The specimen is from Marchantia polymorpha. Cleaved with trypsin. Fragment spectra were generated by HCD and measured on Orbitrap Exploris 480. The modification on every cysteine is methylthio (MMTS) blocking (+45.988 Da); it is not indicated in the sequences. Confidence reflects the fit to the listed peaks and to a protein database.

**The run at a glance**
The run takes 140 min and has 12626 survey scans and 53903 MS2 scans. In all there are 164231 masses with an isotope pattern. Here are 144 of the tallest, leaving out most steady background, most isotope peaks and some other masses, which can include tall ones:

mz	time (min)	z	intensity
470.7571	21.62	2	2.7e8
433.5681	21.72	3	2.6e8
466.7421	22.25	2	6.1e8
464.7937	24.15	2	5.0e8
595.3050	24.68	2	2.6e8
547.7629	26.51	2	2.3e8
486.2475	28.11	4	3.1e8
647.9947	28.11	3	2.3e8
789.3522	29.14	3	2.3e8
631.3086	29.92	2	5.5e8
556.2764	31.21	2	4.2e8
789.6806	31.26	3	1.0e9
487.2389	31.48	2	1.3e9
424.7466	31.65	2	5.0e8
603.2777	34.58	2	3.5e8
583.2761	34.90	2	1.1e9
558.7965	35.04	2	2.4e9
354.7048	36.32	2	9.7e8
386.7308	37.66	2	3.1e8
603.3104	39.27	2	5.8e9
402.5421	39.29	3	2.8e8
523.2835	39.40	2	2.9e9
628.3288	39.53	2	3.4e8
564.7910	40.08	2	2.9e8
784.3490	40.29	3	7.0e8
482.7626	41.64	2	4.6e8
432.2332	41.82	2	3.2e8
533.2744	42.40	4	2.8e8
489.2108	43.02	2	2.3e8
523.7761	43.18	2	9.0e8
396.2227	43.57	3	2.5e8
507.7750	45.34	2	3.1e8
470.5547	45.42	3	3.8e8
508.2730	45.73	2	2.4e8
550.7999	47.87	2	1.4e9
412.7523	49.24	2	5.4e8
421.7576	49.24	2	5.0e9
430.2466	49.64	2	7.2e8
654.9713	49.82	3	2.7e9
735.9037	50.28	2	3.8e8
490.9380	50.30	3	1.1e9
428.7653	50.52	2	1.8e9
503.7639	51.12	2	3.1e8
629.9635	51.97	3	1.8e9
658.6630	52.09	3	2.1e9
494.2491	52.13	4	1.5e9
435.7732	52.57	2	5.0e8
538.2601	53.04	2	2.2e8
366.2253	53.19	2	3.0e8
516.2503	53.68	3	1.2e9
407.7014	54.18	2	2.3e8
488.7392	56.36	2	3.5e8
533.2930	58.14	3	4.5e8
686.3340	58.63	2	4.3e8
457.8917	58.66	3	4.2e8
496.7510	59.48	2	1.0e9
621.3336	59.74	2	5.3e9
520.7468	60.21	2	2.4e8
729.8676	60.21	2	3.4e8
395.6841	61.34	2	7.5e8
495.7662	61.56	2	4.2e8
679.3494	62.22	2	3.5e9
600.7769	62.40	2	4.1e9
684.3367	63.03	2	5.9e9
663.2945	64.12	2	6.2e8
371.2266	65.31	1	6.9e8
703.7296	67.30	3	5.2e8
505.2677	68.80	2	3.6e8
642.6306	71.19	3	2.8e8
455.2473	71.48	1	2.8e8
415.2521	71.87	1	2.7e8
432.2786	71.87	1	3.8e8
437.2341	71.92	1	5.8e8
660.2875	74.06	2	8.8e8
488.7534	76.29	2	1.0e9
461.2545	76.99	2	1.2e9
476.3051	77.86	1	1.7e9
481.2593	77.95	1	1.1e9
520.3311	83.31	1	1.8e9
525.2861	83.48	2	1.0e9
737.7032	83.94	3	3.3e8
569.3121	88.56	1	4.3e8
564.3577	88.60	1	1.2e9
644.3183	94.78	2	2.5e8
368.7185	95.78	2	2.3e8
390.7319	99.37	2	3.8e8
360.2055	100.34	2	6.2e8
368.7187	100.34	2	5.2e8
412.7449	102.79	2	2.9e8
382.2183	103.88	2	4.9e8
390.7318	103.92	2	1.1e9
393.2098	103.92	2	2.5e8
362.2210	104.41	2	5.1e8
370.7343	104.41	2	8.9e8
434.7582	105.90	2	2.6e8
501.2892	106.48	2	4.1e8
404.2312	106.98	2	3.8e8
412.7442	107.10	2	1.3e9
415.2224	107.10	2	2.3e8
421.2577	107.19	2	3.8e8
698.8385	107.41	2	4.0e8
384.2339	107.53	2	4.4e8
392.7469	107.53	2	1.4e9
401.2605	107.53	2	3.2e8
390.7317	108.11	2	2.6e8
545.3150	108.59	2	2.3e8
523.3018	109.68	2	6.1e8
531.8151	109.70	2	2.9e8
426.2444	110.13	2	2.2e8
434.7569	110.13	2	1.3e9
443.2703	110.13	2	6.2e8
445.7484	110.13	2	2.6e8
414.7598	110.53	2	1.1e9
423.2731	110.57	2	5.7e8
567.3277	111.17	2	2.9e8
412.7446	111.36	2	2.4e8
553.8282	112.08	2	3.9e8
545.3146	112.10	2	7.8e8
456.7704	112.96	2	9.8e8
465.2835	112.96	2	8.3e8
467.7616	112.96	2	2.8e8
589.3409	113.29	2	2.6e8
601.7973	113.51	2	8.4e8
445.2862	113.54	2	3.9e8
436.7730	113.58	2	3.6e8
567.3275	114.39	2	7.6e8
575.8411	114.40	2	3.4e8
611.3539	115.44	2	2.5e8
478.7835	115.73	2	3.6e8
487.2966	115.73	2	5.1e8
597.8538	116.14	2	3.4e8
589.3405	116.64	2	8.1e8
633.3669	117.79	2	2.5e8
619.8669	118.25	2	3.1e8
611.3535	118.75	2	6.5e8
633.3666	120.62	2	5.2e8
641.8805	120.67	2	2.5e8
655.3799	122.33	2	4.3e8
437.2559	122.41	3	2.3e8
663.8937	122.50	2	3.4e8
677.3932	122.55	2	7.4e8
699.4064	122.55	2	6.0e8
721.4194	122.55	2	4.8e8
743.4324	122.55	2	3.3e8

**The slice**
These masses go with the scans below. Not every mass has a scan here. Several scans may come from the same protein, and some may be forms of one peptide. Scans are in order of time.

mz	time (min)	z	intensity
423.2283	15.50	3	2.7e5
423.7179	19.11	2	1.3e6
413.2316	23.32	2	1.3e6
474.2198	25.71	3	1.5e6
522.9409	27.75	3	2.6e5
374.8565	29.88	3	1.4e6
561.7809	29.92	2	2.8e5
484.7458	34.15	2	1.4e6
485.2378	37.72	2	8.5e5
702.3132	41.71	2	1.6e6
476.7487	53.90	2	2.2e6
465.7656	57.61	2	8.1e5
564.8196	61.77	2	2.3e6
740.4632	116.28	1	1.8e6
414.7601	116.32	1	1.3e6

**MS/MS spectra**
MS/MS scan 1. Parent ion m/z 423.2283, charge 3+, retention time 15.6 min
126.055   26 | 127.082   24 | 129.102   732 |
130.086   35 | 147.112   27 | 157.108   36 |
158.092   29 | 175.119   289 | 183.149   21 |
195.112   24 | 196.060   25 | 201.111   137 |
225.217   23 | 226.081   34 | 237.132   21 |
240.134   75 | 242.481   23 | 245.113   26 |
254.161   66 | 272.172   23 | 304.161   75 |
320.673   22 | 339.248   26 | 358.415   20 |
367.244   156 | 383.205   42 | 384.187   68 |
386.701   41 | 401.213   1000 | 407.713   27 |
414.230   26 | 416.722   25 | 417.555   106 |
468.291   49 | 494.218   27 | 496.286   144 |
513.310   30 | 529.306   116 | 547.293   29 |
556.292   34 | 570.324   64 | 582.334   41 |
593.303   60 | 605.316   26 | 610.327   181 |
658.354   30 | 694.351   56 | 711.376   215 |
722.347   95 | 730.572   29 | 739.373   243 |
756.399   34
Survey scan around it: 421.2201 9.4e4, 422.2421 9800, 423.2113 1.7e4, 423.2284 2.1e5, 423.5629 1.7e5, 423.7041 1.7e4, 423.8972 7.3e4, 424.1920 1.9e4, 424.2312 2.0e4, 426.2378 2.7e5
Assignments: 175.119 is y1 +R | 304.161 is y2 +E | 401.213 is y3 +P | 201.111 is y3++ | 529.306 is y4 +K | 658.354 is y5 +E | 386.701 is y6++ +N | 556.292 is y9++ +PLE | 254.161 is b2 +RP | 367.244 is b3 +L | 496.286 is b4 +E | 610.327 is b5 +N | 739.373 is b6 +E | 157.108 is y1-H2O | 158.092 is y1-NH3 | 383.205 is y3-H2O | 384.187 is y3-NH3 | 320.673 is y5-H2O++ | 237.132 is b2-NH3 | 240.134 is b4-NH3++ | 593.303 is b5-NH3 | 722.347 is b6-NH3 | 339.248 is a3 | 468.291 is a4 | 582.334 is a5 | 711.376 is a6 | 417.555 is precursor-NH3+++
Possible identities:
1. RPLENEKPER | 0.99
From: Uncharacterized protein (AXG93_4472s1020, A0A176VGU2)

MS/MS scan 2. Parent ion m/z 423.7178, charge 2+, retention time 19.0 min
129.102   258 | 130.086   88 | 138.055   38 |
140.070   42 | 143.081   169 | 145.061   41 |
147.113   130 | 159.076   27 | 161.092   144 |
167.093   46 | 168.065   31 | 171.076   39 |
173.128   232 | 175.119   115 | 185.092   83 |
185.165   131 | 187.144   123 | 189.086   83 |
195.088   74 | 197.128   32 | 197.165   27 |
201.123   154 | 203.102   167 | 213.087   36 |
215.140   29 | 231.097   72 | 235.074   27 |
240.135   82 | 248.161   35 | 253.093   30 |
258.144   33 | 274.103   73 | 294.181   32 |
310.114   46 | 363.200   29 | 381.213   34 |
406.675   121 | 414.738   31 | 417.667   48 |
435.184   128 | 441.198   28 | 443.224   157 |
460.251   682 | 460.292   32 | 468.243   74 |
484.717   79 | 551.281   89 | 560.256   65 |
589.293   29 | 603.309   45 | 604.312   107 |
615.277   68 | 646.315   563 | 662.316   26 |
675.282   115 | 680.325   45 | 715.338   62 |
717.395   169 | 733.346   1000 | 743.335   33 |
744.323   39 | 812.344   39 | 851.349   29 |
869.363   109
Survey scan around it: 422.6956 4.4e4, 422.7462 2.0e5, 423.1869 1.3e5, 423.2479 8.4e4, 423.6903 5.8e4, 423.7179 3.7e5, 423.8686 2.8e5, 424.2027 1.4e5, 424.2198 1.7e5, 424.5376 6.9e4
Assignments: 175.119 is y1 +R | 363.200 is y3 +ST | 460.251 is y4 +P | 589.293 is y5 +E | 646.315 is y6 +G | 733.346 is y7 +S | 201.123 is b2 +IS | 258.144 is b3 +G | 443.224 is y4-NH3 | 715.338 is y7-H2O | 240.135 is b3-H2O | 173.128 is a2 | 145.061 is internal SG | 161.092 is internal ST-CO | 171.076 is internal ST-H2O | 185.092 is internal PS | 189.086 is internal ST | 274.103 is internal SGE
Possible identities:
1. ISGEPSTR | 0.99
From: Cullin-associated NEDD8-dissociated protein 1 (AXG93_1913s1160, A0A176WJG9)

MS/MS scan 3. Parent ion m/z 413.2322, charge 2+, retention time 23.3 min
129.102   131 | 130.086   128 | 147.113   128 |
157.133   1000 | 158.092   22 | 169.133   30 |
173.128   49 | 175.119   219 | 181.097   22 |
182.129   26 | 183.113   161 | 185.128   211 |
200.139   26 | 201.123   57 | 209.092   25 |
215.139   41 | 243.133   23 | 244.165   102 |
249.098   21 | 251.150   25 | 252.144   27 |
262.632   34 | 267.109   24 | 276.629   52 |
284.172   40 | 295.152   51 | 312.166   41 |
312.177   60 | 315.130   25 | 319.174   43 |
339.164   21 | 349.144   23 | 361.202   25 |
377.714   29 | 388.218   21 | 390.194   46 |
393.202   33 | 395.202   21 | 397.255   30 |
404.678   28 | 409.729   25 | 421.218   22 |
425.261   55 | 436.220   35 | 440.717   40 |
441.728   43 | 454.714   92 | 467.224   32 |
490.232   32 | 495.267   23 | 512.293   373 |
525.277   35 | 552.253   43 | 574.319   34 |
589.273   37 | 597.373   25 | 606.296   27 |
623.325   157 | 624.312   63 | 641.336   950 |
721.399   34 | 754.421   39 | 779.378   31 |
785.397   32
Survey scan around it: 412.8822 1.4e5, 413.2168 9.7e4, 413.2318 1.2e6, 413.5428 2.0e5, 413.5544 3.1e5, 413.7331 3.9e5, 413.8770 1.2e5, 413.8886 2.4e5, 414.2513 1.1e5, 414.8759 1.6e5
Assignments: 175.119 is y1 +R | 312.177 is y2 +H | 425.261 is y3 +L | 512.293 is y4 +S | 641.336 is y5 +E | 754.421 is y6 +I | 377.714 is y6++ | 185.128 is b2 +AI | 158.092 is y1-NH3 | 295.152 is y2-NH3 | 495.267 is y4-NH3 | 623.325 is y5-H2O | 624.312 is y5-NH3 | 312.166 is y5-H2O++ | 157.133 is a2 | 173.128 is internal SL-CO | 183.113 is internal SL-H2O | 201.123 is internal SL | 215.139 is internal IE-CO | 243.133 is internal IE | 251.150 is internal LH | 467.224 is internal ESLH
Possible identities:
1. AIESLHR | 0.99
From: Cullin-associated NEDD8-dissociated protein 1 (AXG93_1913s1160, A0A176WJG9)

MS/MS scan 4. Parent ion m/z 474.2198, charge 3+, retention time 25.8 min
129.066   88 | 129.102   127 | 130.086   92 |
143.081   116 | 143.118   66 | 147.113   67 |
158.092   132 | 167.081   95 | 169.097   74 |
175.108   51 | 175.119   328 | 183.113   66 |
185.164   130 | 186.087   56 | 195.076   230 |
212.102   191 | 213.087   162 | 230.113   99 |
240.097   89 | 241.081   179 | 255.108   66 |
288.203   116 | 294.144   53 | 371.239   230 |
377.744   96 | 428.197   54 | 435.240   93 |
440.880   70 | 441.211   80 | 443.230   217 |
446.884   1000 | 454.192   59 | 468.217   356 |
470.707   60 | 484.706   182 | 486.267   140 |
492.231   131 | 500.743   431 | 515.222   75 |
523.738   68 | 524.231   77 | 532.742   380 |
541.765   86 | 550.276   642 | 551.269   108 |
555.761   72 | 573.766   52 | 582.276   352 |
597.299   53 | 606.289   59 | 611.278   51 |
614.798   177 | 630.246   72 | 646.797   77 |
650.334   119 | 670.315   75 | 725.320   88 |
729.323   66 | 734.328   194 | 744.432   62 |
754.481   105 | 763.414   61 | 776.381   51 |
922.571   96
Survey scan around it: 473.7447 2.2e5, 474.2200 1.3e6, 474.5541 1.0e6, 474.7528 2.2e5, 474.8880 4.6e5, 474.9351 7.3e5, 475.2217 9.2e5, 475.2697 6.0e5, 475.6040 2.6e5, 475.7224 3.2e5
Assignments: 175.119 is y1 +R | 288.203 is y2 +I | 435.240 is y3 +M[Oxidation] | 532.742 is y8++ | 582.276 is y9++ +V | 646.797 is y10++ +E | 158.092 is y1-NH3 | 371.239 is y3-CH4SO | 486.267 is y4-CH4SO | 500.743 is y8-CH4SO++ | 523.738 is y8-H2O++ | 524.231 is y8-NH3++ | 550.276 is y9-CH4SO++ | 573.766 is y9-NH3++ | 614.798 is y10-CH4SO++ | 240.097 is b2-H2O | 241.081 is b2-NH3 | 454.192 is b4-H2O | 611.278 is b5-NH3 | 725.320 is b6-NH3 | 484.706 is b8-H2O++ | 230.113 is a2 | 468.217 is precursor-H2O+++ | 515.222 is internal DRNE
Possible identities:
1. QEVDRNEDM[Oxidation]IR | 0.99
From: Cullin-associated NEDD8-dissociated protein 1 (AXG93_1913s1160, A0A176WJG9)

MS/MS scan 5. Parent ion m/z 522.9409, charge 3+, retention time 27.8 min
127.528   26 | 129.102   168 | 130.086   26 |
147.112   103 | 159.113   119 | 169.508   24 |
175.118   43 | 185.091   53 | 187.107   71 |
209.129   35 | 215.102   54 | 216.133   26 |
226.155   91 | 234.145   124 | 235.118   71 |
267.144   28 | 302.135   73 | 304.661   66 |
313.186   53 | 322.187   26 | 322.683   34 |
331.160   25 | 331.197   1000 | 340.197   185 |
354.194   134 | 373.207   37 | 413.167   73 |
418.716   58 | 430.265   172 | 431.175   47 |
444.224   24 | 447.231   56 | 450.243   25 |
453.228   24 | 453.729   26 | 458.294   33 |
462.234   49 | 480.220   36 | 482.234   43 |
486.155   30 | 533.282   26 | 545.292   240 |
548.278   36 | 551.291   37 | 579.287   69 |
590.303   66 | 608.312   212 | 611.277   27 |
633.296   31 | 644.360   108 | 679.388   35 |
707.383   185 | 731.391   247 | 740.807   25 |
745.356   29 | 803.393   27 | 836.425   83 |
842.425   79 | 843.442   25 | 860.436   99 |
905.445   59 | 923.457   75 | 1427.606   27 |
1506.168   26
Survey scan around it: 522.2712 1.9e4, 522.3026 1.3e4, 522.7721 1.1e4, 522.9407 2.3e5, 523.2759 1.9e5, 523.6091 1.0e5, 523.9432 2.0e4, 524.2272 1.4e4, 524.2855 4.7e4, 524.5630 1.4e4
Assignments: 147.112 is y1 +K | 234.145 is y2 +S | 331.197 is y3 +P | 430.265 is y4 +V | 545.292 is y5 +D | 644.360 is y6 +V | 322.683 is y6++ | 731.391 is y7 +S | 860.436 is y8 +E | 226.155 is b2 +KP | 450.243 is b4 +HS | 551.291 is b5 +T | 608.312 is b6 +G | 304.661 is b6++ | 707.383 is b7 +V | 354.194 is b7++ | 836.425 is b8 +E | 418.716 is b8++ | 923.457 is b9 +S | 462.234 is b9++ | 129.102 is y1-H2O | 130.086 is y1-NH3 | 216.133 is y2-H2O | 313.186 is y3-H2O | 842.425 is y8-H2O | 209.129 is b2-NH3 | 533.282 is b5-H2O | 267.144 is b5-H2O++ | 590.303 is b6-H2O | 905.445 is b9-H2O | 453.228 is b9-H2O++ | 679.388 is a7 | 159.113 is internal SV-CO | 185.091 is internal PS | 187.107 is internal SV | 215.102 is internal VD | 235.118 is internal PH | 302.135 is internal SVD | 431.175 is internal ESVD | 480.220 is internal PHSTG | 579.287 is internal PHSTGV | 453.729 is b9-H2O++ iso1
Possible identities:
1. KPHSTGVESVDVPSK | 0.99
From: Uncharacterized protein (AXG93_4472s1020, A0A176VGU2)

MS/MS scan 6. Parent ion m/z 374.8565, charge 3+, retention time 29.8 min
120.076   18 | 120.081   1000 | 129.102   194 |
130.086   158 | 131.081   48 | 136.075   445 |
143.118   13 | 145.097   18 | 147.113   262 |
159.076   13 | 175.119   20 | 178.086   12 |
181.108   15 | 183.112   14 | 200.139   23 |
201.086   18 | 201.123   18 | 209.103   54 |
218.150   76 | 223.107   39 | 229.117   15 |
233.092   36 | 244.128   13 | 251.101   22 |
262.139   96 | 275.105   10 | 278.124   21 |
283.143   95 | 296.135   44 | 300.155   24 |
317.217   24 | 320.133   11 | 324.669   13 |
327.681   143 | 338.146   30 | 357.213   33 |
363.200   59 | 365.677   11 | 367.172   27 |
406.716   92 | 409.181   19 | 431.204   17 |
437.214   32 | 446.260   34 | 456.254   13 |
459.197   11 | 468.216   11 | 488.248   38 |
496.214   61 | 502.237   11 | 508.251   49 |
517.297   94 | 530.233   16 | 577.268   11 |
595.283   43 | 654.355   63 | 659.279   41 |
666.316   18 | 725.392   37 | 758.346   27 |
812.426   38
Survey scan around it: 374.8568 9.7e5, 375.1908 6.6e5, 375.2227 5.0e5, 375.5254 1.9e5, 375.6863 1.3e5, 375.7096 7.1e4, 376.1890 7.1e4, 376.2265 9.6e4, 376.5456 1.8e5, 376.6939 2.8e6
Assignments: 147.113 is y1 +K | 218.150 is y2 +A | 317.217 is y3 +V | 446.260 is y4 +E | 517.297 is y5 +A | 654.355 is y6 +H | 327.681 is y6++ | 725.392 is y7 +A | 363.200 is y7++ | 812.426 is y8 +S | 406.716 is y8++ | 488.248 is y9++ +Y | 129.102 is y1-H2O | 130.086 is y1-NH3 | 200.139 is y2-H2O | 201.123 is y2-NH3 | 283.143 is a2 | 131.081 is internal SA-CO | 159.076 is internal SA | 181.108 is internal AH-CO | 201.086 is internal AE | 209.103 is internal AH | 223.107 is internal YS-CO | 229.117 is internal EV | 233.092 is internal YS-H2O | 251.101 is internal YS | 278.124 is internal SAH-H2O | 296.135 is internal SAH | 300.155 is internal AEV | 320.133 is internal HAE-H2O | 338.146 is internal HAE | 367.172 is internal SAHA | 409.181 is internal AHAE | 437.214 is internal HAEV | 459.197 is internal YSAH | 120.081 is Imm-F | 136.075 is Imm-Y
Possible identities:
1. FYSAHAEVAK | 0.99
From: SMP-30/Gluconolactonase/LRE-like region domain-containing protein (AXG93_4034s1000, A0A176WNF5)

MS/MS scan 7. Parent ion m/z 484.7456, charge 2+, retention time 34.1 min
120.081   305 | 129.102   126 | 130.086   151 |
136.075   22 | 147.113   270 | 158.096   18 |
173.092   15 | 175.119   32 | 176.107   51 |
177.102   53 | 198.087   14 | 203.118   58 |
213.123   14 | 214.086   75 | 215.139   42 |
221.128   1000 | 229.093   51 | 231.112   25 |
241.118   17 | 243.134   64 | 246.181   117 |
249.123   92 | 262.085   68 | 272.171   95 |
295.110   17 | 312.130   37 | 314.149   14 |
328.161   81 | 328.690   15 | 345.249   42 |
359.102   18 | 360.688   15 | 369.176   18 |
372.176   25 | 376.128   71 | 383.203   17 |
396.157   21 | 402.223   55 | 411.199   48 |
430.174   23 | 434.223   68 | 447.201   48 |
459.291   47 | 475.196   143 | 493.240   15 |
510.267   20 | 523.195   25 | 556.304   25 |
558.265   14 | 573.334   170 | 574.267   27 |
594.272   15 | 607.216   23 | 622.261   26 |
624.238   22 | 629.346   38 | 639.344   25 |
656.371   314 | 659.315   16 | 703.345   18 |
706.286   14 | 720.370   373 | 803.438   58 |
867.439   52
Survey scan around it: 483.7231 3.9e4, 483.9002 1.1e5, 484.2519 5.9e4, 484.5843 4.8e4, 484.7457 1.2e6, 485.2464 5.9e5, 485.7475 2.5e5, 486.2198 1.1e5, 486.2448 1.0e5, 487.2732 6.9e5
Assignments: 147.113 is y1 +K | 246.181 is y2 +V | 345.249 is y3 +V | 459.291 is y4 +N | 573.334 is y5 +N | 720.370 is y6 +M[Oxidation] | 360.688 is y6++ | 867.439 is y7 +F | 434.223 is y7++ | 249.123 is b2 +TF | 396.157 is b3 +M[Oxidation] | 624.238 is b5 +NN | 129.102 is y1-H2O | 130.086 is y1-NH3 | 556.304 is y5-NH3 | 656.371 is y6-CH4SO | 703.345 is y6-NH3 | 328.690 is y6-CH4SO++ | 803.438 is y7-CH4SO | 402.223 is y7-CH4SO++ | 231.112 is b2-H2O | 607.216 is b5-NH3 | 659.315 is b6-CH4SO | 706.286 is b6-NH3 | 221.128 is a2 | 229.093 is internal NN | 262.085 is internal M[Oxidation]N | 295.110 is internal FM[Oxidation] | 328.161 is internal NNV | 376.128 is internal M[Oxidation]NN | 475.196 is internal M[Oxidation]NNV | 523.195 is internal FM[Oxidation]NN | 120.081 is Imm-F
Possible identities:
1. TFM[Oxidation]NNVVK | 0.99
From: Cullin-associated NEDD8-dissociated protein 1 (AXG93_1913s1160, A0A176WJG9)

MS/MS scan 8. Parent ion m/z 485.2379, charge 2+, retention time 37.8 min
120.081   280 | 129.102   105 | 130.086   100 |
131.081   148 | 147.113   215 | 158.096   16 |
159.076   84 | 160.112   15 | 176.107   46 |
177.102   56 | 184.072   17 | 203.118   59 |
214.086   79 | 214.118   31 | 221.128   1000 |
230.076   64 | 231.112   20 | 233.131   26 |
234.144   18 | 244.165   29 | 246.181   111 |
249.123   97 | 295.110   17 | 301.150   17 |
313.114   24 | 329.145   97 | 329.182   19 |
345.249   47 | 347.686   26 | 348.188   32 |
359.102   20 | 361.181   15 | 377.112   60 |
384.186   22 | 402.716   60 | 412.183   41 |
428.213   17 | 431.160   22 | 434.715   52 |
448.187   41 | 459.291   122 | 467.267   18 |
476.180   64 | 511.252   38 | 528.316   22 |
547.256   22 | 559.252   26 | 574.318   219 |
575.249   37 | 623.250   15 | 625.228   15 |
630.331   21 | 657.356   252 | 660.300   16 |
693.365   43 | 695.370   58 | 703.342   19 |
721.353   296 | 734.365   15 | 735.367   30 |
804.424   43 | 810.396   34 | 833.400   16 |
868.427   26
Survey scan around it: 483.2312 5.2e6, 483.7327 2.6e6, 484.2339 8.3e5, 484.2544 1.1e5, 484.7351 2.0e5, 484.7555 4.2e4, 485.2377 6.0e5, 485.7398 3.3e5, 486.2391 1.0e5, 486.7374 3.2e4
Relative to scan 7, this peptide measures about 0.98 Da heavier. The peaks in common include scan 7's b2, y1, y2, y3 and y4. Moved by the same mass, divided by the ion's charge: that scan's b5 to 625.228, y5 to 574.318, y6 to 721.353, y6++ to 361.181, y7 to 868.427.
Assignments: 147.113 is y1 +K | 246.181 is y2 +V | 345.249 is y3 +V | 459.291 is y4 +N | 574.318 is y5 +N[Deamidated] | 721.353 is y6 +M[Oxidation] | 361.181 is y6++ | 868.427 is y7 +F | 434.715 is y7++ | 249.123 is b2 +TF | 625.228 is b5 +M[Oxidation]N[Deamidated]N | 129.102 is y1-H2O | 130.086 is y1-NH3 | 657.356 is y6-CH4SO | 329.182 is y6-CH4SO++ | 804.424 is y7-CH4SO | 402.716 is y7-CH4SO++ | 231.112 is b2-H2O | 660.300 is b6-CH4SO | 221.128 is a2 | 214.118 is internal NV | 230.076 is internal N[Deamidated]N | 295.110 is internal FM[Oxidation] | 329.145 is internal N[Deamidated]NV | 377.112 is internal M[Oxidation]N[Deamidated]N | 428.213 is internal N[Deamidated]NVV | 476.180 is internal M[Oxidation]N[Deamidated]NV | 120.081 is Imm-F
Possible identities:
1. TFM[Oxidation]N[Deamidated]NVVK | 0.90
2. TFM[Oxidation]NN[Deamidated]VVK | 0.05
The site of the modification is ambiguous.
From: Cullin-associated NEDD8-dissociated protein 1 (AXG93_1913s1160, A0A176WJG9)

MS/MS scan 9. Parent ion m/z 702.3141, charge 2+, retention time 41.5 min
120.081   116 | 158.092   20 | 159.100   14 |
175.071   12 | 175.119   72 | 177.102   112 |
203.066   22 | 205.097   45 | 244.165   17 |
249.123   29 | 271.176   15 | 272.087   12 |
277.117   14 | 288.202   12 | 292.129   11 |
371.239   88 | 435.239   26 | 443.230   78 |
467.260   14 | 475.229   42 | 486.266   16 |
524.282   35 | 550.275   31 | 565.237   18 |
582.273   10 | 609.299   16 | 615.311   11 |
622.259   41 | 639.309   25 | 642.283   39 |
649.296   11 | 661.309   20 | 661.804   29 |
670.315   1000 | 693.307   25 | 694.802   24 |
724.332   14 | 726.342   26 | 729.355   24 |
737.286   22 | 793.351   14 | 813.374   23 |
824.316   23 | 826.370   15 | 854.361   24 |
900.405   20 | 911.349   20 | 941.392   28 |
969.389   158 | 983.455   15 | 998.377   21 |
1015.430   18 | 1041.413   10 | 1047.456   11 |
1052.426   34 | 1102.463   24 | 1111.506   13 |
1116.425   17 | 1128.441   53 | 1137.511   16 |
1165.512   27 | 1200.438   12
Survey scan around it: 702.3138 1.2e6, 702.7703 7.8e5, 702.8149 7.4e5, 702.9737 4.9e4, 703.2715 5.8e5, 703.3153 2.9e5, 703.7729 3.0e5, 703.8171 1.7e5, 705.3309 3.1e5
Compared with scan 4, this peptide measures about 17.02 Da lighter. The peaks in common include scan 4's y1, y2, y3 and y9++.
Assignments: 175.119 is y1 +R | 288.202 is y2 +I | 435.239 is y3 +M[Oxidation] | 793.351 is y6 +NED | 475.229 is y7++ +R | 582.273 is y9++ +VD | 854.361 is b7 | 969.389 is b8 +D | 1116.425 is b9 +M[Oxidation] | 158.092 is y1-NH3 | 271.176 is y2-NH3 | 371.239 is y3-CH4SO | 486.266 is y4-CH4SO | 615.311 is y5-CH4SO | 729.355 is y6-CH4SO | 443.230 is y7-CH4SO++ | 1047.456 is y8-NH3 | 550.275 is y9-CH4SO++ | 1052.426 is b9-CH4SO | 1165.512 is b10-CH4SO | 826.370 is a7 | 941.392 is a8 | 670.315 is precursor-CH4SO++ | 693.307 is precursor-H2O++
Possible identities:
1. [Gln->pyro-Glu]-QEVDRNEDM[Oxidation]IR | 0.99
From: Cullin-associated NEDD8-dissociated protein 1 (AXG93_1913s1160, A0A176WJG9)

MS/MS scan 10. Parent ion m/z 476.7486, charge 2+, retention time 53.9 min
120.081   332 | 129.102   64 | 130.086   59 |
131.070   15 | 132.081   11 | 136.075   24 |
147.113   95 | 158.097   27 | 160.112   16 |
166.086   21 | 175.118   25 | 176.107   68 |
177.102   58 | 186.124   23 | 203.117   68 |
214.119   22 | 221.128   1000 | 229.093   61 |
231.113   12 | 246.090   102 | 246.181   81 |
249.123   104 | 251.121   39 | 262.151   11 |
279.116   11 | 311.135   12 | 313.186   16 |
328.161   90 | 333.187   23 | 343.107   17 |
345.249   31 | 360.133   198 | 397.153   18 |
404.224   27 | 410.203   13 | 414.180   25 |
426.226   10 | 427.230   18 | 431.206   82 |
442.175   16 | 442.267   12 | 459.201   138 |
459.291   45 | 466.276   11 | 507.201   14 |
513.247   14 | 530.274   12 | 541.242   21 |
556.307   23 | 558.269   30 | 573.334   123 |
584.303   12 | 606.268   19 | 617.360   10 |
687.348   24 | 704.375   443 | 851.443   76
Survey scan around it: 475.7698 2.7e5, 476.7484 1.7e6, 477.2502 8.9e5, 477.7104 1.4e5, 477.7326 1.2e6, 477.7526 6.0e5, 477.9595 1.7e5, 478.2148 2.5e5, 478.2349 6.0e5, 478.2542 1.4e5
Compared with scan 7, this peptide measures about 15.99 Da lighter. The peaks in common include scan 7's b2, y1, y2, y3, y4 and y5. Moved by the same mass, divided by the ion's charge: that scan's y6 to 704.375, y7 to 851.443, y7++ to 426.226.
Assignments: 147.113 is y1 +K | 246.181 is y2 +V | 345.249 is y3 +V | 459.291 is y4 +N | 573.334 is y5 +N | 704.375 is y6 +M | 851.443 is y7 +F | 426.226 is y7++ | 249.123 is b2 +TF | 129.102 is y1-H2O | 130.086 is y1-NH3 | 442.267 is y4-NH3 | 556.307 is y5-NH3 | 687.348 is y6-NH3 | 231.113 is b2-H2O | 221.128 is a2 | 186.124 is internal NV-CO | 214.119 is internal NV | 229.093 is internal NN | 246.090 is internal MN | 251.121 is internal FM-CO | 279.116 is internal FM | 313.186 is internal NVV | 328.161 is internal NNV | 360.133 is internal MNN | 427.230 is internal NNVV | 459.201 is internal MNNV | 507.201 is internal FMNN | 120.081 is Imm-F
Possible identities:
1. TFMNNVVK | 0.99
From: Cullin-associated NEDD8-dissociated protein 1 (AXG93_1913s1160, A0A176WJG9)

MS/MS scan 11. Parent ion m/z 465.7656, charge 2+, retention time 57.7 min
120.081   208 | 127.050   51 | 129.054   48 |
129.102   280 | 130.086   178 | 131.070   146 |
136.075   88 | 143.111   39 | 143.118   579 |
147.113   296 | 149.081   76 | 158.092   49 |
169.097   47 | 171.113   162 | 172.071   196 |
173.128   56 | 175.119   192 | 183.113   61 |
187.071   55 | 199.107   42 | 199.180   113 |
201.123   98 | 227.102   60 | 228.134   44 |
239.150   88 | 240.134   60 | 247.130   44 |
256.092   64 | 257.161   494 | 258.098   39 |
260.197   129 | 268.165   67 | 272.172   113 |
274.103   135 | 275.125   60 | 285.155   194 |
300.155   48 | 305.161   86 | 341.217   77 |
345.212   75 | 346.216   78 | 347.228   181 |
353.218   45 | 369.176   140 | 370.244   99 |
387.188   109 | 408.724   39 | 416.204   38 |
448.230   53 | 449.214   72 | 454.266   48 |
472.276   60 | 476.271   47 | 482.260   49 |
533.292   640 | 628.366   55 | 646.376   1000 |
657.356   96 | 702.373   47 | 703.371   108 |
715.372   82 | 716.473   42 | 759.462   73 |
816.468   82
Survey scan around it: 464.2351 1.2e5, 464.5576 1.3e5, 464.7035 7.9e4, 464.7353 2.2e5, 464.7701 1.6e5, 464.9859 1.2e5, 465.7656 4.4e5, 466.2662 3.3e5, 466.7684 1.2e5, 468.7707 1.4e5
Assignments: 147.113 is y1 +K | 260.197 is y2 +I | 347.228 is y3 +S | 476.271 is y4 +E | 533.292 is y5 +G | 646.376 is y6 +L | 759.462 is y7 +I | 172.071 is b3 +GGG | 285.155 is b4 +I | 129.102 is y1-H2O | 130.086 is y1-NH3 | 628.366 is y6-H2O | 257.161 is a4 | 228.134 is internal GGI | 256.092 is internal GES-H2O | 274.103 is internal GES | 300.155 is internal LGE | 341.217 is internal GGIL | 387.188 is internal LGES
Possible identities:
1. GGGILGESIK | 0.99
From: Glutathione peroxidase (Mp_4g02140, A0AAF6B5F2)

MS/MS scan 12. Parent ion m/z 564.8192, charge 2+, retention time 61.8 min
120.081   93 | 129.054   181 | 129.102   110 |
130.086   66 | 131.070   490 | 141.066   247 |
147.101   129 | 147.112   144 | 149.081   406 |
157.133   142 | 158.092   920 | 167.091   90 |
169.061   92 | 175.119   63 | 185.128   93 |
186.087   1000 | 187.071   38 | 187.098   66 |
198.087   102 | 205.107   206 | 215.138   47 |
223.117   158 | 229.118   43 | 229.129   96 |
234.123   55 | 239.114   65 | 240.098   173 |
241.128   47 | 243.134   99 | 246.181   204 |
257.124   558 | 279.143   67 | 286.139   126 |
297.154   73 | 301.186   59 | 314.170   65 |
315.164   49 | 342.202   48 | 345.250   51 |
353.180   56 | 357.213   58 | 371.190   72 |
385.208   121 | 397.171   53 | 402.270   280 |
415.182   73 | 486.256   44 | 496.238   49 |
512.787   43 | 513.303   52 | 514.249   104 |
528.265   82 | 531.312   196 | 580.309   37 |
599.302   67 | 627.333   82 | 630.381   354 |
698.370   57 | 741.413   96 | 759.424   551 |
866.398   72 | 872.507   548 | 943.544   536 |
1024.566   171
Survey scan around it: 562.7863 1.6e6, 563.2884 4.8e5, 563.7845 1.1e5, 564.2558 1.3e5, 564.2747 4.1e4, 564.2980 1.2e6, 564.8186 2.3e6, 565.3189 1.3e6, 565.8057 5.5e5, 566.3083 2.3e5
Assignments: 147.112 is y1 +K | 246.181 is y2 +V | 345.250 is y3 +V | 402.270 is y4 +G | 531.312 is y5 +E | 630.381 is y6 +V | 759.424 is y7 +E | 872.507 is y8 +L | 943.544 is y9 +A | 186.087 is b2 +NA | 257.124 is b3 +A | 129.102 is y1-H2O | 130.086 is y1-NH3 | 513.303 is y5-H2O | 741.413 is y7-H2O | 169.061 is b2-NH3 | 239.114 is b3-H2O | 240.098 is b3-NH3 | 353.180 is b4-NH3 | 580.309 is b6-H2O | 158.092 is a2 | 229.129 is a3 | 157.133 is internal AL-CO | 185.128 is internal AL | 187.071 is internal EG | 215.138 is internal LE-CO | 229.118 is internal EV | 243.134 is internal LE | 286.139 is internal VEG | 314.170 is internal ALE | 342.202 is internal LEV | 385.208 is internal AALE | 415.182 is internal EVEG
Possible identities:
1. NAALEVEGVVK | 0.90
From: Vacuolar protein 14 C-terminal Fig4-binding domain-containing protein (Mp_5g12640, A0AAF6BHN5)

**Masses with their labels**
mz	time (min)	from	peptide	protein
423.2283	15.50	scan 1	RPLENEKPER	Uncharacterized protein (A0A176VGU2)
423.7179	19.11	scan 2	ISGEPSTR	Cullin-associated NEDD8-dissociated protein 1 (A0A176WJG9)
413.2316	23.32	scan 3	AIESLHR	Cullin-associated NEDD8-dissociated protein 1 (A0A176WJG9)
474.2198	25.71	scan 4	QEVDRNEDM[Oxidation]IR	Cullin-associated NEDD8-dissociated protein 1 (A0A176WJG9)
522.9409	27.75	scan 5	KPHSTGVESVDVPSK	Uncharacterized protein (A0A176VGU2)
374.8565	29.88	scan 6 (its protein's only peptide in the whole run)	FYSAHAEVAK	SMP-30/Gluconolactonase/LRE-like region domain-containing protein (A0A176WNF5) (rests on one peptide)
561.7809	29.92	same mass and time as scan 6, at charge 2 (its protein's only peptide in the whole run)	FYSAHAEVAK	SMP-30/Gluconolactonase/LRE-like region domain-containing protein (A0A176WNF5) (rests on one peptide)
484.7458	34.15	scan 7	TFM[Oxidation]NNVVK	Cullin-associated NEDD8-dissociated protein 1 (A0A176WJG9)
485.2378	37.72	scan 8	TFM[Oxidation]N[Deamidated]NVVK (site uncertain)	Cullin-associated NEDD8-dissociated protein 1 (A0A176WJG9)
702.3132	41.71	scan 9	[Gln->pyro-Glu]-QEVDRNEDM[Oxidation]IR	Cullin-associated NEDD8-dissociated protein 1 (A0A176WJG9)
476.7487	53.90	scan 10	TFMNNVVK	Cullin-associated NEDD8-dissociated protein 1 (A0A176WJG9)
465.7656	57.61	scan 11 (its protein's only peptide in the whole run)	GGGILGESIK	Glutathione peroxidase (A0AAF6B5F2) (rests on one peptide)
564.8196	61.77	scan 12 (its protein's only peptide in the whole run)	NAALEVEGVVK	Vacuolar protein 14 C-terminal Fig4-binding domain-containing protein (A0AAF6BHN5) (rests on one peptide)
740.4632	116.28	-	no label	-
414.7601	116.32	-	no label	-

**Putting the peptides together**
- Scans 1 and 5: 2 peptides of Uncharacterized protein (AXG93_4472s1020, A0A176VGU2). These scans cover residues 660-669 and 736-750 of its 1092 residues.
- Scans 2, 3, 4, 7, 8, 9 and 10: 4 peptides of Cullin-associated NEDD8-dissociated protein 1 (AXG93_1913s1160, A0A176WJG9). These scans cover residues 1170-1180, 1185-1199 and 1202-1209 of its 1237 residues.